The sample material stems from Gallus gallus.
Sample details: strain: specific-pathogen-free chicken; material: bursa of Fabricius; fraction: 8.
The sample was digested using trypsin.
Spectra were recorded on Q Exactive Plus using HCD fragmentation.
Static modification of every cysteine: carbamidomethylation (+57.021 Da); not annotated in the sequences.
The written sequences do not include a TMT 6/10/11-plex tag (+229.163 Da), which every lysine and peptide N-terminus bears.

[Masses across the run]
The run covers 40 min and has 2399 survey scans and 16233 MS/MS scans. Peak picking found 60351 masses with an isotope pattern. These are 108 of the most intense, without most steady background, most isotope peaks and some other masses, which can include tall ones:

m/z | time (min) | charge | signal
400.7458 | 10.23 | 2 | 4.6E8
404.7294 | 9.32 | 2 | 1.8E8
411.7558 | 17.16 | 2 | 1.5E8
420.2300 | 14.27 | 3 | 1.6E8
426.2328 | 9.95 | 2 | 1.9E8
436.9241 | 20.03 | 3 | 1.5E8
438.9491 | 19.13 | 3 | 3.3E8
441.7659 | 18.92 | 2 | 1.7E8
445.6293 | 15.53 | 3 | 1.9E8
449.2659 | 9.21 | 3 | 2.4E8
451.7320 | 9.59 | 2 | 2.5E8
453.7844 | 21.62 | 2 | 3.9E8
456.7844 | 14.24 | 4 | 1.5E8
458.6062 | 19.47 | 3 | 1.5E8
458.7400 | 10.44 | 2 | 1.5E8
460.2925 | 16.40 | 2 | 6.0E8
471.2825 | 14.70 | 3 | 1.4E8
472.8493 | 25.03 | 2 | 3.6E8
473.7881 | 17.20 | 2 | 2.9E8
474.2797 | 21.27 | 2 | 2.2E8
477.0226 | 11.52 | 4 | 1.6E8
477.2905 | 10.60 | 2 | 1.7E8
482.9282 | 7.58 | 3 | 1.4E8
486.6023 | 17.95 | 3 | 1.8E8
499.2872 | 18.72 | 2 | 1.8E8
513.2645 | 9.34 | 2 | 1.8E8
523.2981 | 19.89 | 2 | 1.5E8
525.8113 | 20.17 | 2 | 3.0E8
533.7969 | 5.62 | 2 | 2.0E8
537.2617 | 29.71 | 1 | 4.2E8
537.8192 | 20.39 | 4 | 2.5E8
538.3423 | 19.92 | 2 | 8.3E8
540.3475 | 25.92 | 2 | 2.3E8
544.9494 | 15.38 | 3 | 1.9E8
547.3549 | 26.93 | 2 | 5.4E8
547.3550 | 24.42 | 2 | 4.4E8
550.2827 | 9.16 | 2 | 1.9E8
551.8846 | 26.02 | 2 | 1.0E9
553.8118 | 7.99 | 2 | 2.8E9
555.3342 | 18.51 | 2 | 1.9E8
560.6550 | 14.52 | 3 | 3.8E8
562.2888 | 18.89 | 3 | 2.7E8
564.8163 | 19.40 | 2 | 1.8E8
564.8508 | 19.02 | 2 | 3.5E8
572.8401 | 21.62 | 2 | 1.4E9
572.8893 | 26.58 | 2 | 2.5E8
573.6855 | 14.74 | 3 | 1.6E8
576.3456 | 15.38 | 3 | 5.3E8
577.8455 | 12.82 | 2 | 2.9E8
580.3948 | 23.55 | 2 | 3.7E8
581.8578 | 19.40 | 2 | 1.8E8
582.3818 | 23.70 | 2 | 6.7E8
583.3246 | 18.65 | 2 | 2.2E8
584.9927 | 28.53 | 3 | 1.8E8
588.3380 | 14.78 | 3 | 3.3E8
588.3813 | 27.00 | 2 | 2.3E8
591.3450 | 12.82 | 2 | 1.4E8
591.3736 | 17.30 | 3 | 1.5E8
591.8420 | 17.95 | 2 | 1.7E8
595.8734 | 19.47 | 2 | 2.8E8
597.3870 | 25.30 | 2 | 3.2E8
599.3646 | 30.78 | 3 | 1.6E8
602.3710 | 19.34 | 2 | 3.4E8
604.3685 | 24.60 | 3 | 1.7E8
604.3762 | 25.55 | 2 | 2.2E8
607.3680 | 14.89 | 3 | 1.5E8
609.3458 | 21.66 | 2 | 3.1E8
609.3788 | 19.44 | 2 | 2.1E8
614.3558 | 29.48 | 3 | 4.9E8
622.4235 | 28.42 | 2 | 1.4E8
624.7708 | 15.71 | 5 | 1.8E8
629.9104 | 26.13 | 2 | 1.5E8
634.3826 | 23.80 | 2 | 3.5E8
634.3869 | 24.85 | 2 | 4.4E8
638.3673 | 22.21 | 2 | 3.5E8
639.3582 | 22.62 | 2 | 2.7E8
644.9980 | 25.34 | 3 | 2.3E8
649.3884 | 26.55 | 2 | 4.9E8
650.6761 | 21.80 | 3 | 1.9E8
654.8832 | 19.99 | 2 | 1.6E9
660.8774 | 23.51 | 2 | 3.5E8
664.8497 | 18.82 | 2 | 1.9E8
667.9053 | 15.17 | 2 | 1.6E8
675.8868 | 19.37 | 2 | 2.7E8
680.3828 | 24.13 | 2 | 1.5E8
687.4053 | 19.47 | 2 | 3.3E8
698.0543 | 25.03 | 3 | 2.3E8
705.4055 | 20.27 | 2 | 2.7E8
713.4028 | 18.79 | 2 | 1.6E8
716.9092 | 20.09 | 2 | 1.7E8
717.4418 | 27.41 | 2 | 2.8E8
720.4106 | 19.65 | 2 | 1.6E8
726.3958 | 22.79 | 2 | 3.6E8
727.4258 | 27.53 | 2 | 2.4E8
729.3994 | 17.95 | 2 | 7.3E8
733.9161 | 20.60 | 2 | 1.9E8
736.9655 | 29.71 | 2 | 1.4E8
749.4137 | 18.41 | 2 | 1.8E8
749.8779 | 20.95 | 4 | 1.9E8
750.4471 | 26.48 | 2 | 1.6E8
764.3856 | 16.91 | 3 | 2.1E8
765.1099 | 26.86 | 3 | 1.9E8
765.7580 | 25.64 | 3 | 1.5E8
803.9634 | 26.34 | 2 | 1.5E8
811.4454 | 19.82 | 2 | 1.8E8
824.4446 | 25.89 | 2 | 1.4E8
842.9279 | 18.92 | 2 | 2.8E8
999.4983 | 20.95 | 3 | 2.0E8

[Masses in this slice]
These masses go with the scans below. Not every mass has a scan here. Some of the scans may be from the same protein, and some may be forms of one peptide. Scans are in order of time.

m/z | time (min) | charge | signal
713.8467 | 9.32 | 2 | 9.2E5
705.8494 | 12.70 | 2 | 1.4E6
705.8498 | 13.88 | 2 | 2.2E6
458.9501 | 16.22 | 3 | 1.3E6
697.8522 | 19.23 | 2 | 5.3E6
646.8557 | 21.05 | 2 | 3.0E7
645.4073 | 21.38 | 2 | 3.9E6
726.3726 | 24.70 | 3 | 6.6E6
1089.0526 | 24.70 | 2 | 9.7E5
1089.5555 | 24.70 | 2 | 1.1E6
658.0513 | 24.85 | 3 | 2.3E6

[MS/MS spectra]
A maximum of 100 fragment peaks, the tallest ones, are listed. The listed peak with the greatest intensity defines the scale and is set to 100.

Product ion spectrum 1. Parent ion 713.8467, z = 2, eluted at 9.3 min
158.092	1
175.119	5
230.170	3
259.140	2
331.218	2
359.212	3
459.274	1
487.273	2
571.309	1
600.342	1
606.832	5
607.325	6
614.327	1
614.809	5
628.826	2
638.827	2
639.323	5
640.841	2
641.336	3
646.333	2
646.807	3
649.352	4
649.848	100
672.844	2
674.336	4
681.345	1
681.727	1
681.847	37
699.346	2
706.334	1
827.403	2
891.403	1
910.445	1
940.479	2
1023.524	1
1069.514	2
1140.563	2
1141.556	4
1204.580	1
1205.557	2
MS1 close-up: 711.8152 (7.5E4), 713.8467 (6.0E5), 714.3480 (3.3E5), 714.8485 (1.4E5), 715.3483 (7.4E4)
Fragment annotation: y1 175.119 | b1 359.212 | b2 487.273 | b5 891.403 | y1-NH3 158.092 | y2-NH3 259.140 | y5-CH4SO 600.342 | y5-H2O 646.333 | b4-CH4SO 699.346 | a1 331.218 | a2 459.274 | parent-CH4SO++ 681.847 | whole tag 230.170
Ranked matches:
  EQM(+15.99)EQM(+15.99)LTR (prob. 0.90)
From: Glutamine rich 1 (QRICH1, E1BTP9)

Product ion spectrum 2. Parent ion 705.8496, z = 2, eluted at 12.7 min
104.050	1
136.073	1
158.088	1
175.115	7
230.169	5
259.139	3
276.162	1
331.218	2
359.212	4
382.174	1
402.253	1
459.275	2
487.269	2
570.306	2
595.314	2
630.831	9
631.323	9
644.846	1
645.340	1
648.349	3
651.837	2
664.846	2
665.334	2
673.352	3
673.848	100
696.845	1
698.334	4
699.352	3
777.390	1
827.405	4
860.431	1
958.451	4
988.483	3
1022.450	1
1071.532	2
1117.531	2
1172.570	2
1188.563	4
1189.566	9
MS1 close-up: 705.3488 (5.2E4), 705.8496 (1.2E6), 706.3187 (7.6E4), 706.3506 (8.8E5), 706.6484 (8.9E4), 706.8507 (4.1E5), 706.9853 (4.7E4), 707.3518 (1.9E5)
Fragment annotation: y2 276.162 | y5 648.349 | y6 777.390 | b1 359.212 | b2 487.269 | b6 1022.450 | y2-NH3 259.139 | y5-NH3 631.323 | y7-CH4SO 860.431 | y8-CH4SO 988.483 | b3-CH4SO 570.306 | b4-CH4SO 699.352 | b5-CH4SO 827.405 | b6-CH4SO 958.451 | b7-CH4SO 1071.532 | b7-H2O 1117.531 | a1 331.218 | a2 459.275 | parent-CH4SO++ 673.848 | parent-H2O++ 696.845 | M immonium 104.050 | whole tag 230.169
Ranked matches:
  EQM(+15.99)EQMLTR (prob. 0.99)
From: Glutamine rich 1 (QRICH1, E1BTP9)

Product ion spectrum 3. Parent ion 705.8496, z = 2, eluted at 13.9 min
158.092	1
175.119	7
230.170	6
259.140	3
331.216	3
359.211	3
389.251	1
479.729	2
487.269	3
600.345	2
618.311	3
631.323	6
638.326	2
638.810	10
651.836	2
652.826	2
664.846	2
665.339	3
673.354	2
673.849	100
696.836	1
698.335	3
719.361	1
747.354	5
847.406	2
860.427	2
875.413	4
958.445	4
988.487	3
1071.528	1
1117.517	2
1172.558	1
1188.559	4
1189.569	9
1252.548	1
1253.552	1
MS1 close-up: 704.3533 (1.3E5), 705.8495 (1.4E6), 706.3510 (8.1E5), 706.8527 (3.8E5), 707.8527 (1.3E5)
Relative to scan 1, this peptide measures about 15.99 Da lighter. Shared peaks include that scan's b1, b2 and y1. Moved by the same mass: scan 1's b5 to 875.413.
Fragment annotation: y1 175.119 | y3 389.251 | b1 359.211 | b2 487.269 | b3 618.311 | b4 747.354 | b5 875.413 | y1-NH3 158.092 | y2-NH3 259.140 | y5-CH4SO 600.345 | y7-CH4SO 860.427 | y8-CH4SO 988.487 | b6-CH4SO 958.445 | b7-CH4SO 1071.528 | b7-H2O 1117.517 | a1 331.216 | a4 719.361 | parent-CH4SO++ 673.849 | whole tag 230.170
Ranked matches:
  EQMEQM(+15.99)LTR (prob. 0.99)
From: Glutamine rich 1 (QRICH1, E1BTP9)

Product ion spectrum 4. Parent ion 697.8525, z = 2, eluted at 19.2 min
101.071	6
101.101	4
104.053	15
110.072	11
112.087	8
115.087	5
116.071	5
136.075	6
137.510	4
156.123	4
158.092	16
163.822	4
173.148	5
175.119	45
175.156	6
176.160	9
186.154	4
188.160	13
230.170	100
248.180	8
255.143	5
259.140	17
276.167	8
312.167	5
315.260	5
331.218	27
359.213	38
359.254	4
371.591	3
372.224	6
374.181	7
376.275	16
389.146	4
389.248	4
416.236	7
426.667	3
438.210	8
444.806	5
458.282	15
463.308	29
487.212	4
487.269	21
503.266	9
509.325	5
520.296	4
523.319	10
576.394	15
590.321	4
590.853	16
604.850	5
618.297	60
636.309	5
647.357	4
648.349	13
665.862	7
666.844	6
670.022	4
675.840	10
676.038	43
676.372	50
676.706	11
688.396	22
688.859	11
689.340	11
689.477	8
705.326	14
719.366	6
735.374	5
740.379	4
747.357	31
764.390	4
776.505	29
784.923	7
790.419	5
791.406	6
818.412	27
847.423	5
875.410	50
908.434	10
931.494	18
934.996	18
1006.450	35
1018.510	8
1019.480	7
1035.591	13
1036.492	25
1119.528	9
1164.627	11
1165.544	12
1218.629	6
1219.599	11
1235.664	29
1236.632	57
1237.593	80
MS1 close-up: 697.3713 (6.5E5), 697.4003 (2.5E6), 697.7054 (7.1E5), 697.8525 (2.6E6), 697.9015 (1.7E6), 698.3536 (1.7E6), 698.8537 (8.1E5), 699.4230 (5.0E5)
Against scan 2, this peptide measures about 15.99 Da lighter. Shared peaks include that scan's b1, b2, y2 and y5. Moved by the same mass: that scan's b6 to 1006.450.
Fragment annotation: y1 175.119 | y2 276.167 | y3 389.248 | y4 520.296 | y5 648.349 | y7 908.434 | y8 1036.492 | b1 359.213 | b2 487.269 | b4 747.357 | b5 875.410 | b6 1006.450 | b7 1119.528 | y1-NH3 158.092 | y2-NH3 259.140 | y3-NH3 372.224 | y4-NH3 503.266 | a1 331.218 | a3 590.321 | a5 847.423 | parent-NH3++ 689.340 | internal QME 389.146 | Q immonium 101.071 | M immonium 104.053 | R-NH3 immonium 112.087 | whole tag 230.170
Ranked matches:
  EQMEQMLTR (prob. 0.99)
From: Glutamine rich 1 (QRICH1, E1BTP9)

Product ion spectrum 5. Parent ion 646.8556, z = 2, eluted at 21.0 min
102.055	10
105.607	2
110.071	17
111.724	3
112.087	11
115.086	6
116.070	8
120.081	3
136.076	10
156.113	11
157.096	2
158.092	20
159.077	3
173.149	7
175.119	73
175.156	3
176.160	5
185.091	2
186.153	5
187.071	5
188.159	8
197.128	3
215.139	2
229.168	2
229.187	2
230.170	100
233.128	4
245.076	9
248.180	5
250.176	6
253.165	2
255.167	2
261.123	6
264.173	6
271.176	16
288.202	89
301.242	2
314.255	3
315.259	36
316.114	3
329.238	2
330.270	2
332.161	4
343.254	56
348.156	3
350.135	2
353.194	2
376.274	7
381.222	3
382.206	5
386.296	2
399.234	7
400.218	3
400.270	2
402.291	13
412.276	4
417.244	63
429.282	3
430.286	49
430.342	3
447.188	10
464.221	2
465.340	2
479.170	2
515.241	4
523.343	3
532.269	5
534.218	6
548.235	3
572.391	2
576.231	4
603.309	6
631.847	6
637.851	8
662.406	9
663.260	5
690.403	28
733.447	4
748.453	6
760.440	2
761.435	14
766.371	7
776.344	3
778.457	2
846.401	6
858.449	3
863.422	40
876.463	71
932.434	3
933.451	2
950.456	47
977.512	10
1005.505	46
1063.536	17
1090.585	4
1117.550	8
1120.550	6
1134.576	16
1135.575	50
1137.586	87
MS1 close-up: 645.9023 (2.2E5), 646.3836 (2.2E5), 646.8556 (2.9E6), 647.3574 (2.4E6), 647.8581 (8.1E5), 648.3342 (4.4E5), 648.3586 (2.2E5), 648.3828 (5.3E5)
Fragment annotation: y1 175.119 | y2 288.202 | y3 417.244 | y4 532.269 | y5 603.309 | y6 766.371 | y7 863.422 | y8 950.456 | b1 343.254 | b2 430.286 | b4 690.403 | b5 761.435 | b6 876.463 | b7 1005.505 | y1-NH3 158.092 | y2-NH3 271.176 | y3-H2O 399.234 | y3-NH3 400.218 | y4-NH3 515.241 | y7-NH3 846.401 | b2-H2O 412.276 | b6-H2O 858.449 | a1 315.259 | a2 402.291 | a4 662.406 | a5 733.447 | a7 977.512 | parent-H2O++ 637.851 | internal SP-CO 157.096 | internal AD-CO 159.077 | internal SP 185.091 | internal AD 187.071 | internal PY-CO 233.128 | internal DE 245.076 | internal PY 261.123 | internal ADE 316.114 | internal PYA 332.161 | internal SPY 348.156 | internal YAD 350.135 | internal PYAD 447.188 | internal PYADE 576.231 | E immonium 102.055 | R-NH3 immonium 112.087 | Y immonium 136.076 | whole tag 230.170
Ranked matches:
  LSPYADELR (prob. 0.99)
From: Apolipoprotein A-IV (apoAIV, O93601)

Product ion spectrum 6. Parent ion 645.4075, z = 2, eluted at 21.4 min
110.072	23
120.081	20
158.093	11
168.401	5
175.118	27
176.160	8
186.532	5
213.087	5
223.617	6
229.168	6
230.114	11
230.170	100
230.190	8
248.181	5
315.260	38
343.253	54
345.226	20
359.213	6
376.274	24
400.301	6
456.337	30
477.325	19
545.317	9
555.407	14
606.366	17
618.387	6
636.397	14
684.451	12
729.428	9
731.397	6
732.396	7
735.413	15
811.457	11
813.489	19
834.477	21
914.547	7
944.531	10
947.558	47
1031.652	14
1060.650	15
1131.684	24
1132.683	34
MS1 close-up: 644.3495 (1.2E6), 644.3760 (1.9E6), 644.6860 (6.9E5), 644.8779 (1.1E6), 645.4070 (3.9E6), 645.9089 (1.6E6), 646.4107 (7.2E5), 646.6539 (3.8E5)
Fragment annotation: y1 376.274 | y2 477.325 | y3 606.366 | y4 735.413 | y5 834.477 | y6 947.558 | b1 343.253 | b2 456.337 | b3 555.407 | b4 684.451 | b5 813.489 | b6 914.547 | a1 315.260 | parent-H2O++ 636.397 | whole tag 230.170
Ranked matches:
  IIVEETK (prob. 0.99)
From: Rho guanine nucleotide exchange factor 7 (ARHGEF7, A0A3Q2TZR1)

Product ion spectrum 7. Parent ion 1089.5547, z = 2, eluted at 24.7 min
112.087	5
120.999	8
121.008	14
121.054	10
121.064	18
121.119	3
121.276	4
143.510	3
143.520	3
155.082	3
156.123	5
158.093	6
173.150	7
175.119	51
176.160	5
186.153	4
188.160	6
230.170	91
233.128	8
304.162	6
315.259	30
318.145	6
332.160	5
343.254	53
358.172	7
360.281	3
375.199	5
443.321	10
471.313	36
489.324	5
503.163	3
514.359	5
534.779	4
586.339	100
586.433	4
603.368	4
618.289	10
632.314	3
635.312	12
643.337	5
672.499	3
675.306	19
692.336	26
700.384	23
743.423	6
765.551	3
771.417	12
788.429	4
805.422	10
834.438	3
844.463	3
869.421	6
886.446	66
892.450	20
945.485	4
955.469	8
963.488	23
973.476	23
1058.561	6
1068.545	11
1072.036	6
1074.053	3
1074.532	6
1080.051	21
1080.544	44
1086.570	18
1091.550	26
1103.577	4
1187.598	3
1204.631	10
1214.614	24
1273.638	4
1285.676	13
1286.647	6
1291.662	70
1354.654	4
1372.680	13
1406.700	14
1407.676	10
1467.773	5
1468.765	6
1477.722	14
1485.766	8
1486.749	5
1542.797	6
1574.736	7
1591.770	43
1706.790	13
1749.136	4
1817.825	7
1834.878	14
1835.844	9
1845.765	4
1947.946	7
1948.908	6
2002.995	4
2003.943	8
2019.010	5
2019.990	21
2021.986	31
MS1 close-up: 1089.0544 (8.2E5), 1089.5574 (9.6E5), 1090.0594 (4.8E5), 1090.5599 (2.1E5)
Fragment annotation: y1 175.119 | y2 304.162 | y3 375.199 | y5 635.312 | y6 692.336 | y7 805.422 | y8 892.450 | y9 963.488 | y10 1091.550 | y11 1204.631 | y12 1291.662 | y13 1406.700 | y14 1477.722 | y15 1591.770 | y16 1706.790 | y17 1834.878 | b1 343.254 | b2 471.313 | b3 586.339 | b4 700.384 | b5 771.417 | b6 886.446 | b7 973.476 | b8 1086.570 | b9 1214.614 | b10 1285.676 | b11 1372.680 | b12 1485.766 | b13 1542.797 | b17 2002.995 | y1-NH3 158.093 | y3-NH3 358.172 | y5-NH3 618.289 | y6-NH3 675.306 | y9-H2O 945.485 | y10-NH3 1074.532 | y11-NH3 1187.598 | y12-H2O 1273.638 | y15-NH3 1574.736 | y17-NH3 1817.825 | b6-NH3 869.421 | b7-H2O 955.469 | b8-H2O 1068.545 | b12-H2O 1467.773 | b12-NH3 1468.765 | a1 315.259 | a2 443.321 | a5 743.423 | a8 1058.561 | parent-H2O++ 1080.051 | parent-NH3++ 1080.544 | internal GP 155.082 | internal GPY 318.145 | internal PYA 332.160 | R-NH3 immonium 112.087 | whole tag 230.170
Ranked matches:
  LQDNADSIQASLGPYAER selected as M+1 (prob. 0.99)
From: Apolipoprotein A-IV (apoAIV, O93601)

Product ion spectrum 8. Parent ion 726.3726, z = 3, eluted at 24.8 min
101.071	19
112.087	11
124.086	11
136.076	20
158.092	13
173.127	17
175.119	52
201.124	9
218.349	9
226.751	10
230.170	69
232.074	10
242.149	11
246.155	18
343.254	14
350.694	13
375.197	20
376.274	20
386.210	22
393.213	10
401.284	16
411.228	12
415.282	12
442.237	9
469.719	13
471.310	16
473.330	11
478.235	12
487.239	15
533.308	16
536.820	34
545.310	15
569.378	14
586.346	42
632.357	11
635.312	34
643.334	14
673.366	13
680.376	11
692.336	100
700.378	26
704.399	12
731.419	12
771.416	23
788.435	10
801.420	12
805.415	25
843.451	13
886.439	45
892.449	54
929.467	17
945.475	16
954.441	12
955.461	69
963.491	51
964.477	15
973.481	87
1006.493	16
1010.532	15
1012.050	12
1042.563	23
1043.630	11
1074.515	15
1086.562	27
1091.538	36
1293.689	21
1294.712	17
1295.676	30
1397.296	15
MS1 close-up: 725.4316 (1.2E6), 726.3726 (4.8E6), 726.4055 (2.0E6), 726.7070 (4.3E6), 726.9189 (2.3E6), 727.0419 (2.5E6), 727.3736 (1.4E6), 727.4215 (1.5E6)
Fragment annotation: y1 175.119 | y3 375.197 | y5 635.312 | y6 692.336 | y7 805.415 | y8 892.449 | y9 963.491 | y10 1091.538 | b1 343.254 | b2 471.310 | b3 586.346 | b4 700.378 | b5 771.416 | b6 886.439 | b7 973.481 | b8 1086.562 | y1-NH3 158.092 | y9-H2O 945.475 | y10-NH3 1074.515 | b7-H2O 955.461 | internal SI-CO 173.127 | internal SI 201.124 | internal IQ 242.149 | Q immonium 101.071 | R-NH3 immonium 112.087 | Y immonium 136.076 | whole tag 230.170
Ranked matches:
  LQDNADSIQASLGPYAER (prob. 0.99)
From: Apolipoprotein A-IV (apoAIV, O93601)

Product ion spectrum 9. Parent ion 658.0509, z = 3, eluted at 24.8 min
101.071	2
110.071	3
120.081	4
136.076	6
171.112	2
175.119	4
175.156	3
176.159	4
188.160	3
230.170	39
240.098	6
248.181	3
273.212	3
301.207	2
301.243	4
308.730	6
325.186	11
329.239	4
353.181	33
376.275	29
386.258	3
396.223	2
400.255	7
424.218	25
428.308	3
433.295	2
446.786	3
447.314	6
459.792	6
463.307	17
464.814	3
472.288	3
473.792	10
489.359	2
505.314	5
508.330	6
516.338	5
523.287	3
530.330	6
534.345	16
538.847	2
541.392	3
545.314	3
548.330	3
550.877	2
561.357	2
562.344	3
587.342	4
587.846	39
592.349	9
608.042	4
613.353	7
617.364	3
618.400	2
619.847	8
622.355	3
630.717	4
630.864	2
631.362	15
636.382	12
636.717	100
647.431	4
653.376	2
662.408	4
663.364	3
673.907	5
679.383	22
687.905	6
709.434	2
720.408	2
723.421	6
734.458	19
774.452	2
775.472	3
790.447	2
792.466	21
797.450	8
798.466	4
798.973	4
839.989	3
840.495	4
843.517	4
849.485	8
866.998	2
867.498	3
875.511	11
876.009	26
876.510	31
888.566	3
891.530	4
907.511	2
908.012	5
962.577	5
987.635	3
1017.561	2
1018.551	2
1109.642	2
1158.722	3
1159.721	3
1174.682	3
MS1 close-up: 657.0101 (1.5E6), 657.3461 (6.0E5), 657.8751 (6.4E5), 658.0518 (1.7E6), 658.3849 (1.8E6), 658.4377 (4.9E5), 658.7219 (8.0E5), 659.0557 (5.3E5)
Fragment annotation: y1 376.275 | y2 463.307 | y3 534.345 | y4 647.431 | y6 849.485 | y7 962.577 | y8 1109.642 | y10++ 798.466 | b2 734.458 | b6++ 619.847 | b7++ 663.364 | y3-H2O 516.338 | b6-CH4SO 1174.682 | parent-CH4SO+++ 636.717 | F immonium 120.081 | whole tag 230.170 | y10++ M+1 798.973
Ranked matches:
  M(+15.99)KEFLDSLASK (prob. 0.99)
From: Glutamine rich 1 (QRICH1, E1BTP9)

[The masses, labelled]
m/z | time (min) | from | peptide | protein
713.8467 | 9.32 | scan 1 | EQM(+15.99)EQM(+15.99)LTR | QRICH1
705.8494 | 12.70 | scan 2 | EQM(+15.99)EQMLTR | QRICH1
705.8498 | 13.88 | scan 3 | EQMEQM(+15.99)LTR | QRICH1
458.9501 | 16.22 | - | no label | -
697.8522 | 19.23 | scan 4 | EQMEQMLTR | QRICH1
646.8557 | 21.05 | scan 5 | LSPYADELR | apoAIV
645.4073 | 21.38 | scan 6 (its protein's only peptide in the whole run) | IIVEETK | ARHGEF7 (rests on one peptide)
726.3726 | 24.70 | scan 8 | LQDNADSIQASLGPYAER | apoAIV
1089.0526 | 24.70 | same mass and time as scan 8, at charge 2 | LQDNADSIQASLGPYAER | apoAIV
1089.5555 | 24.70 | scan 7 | LQDNADSIQASLGPYAER selected as M+1 | apoAIV
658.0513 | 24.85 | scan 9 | M(+15.99)KEFLDSLASK | QRICH1

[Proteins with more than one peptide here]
- Scans 1, 2, 3, 4 and 9: 2 peptides of Glutamine rich 1 (QRICH1, E1BTP9). These scans cover residues 27-37 and 745-753 of its 773 residues.
- Scans 5, 7 and 8: 2 peptides of Apolipoprotein A-IV (apoAIV, O93601). These scans cover residues 134-142 and 167-184 of its 366 residues.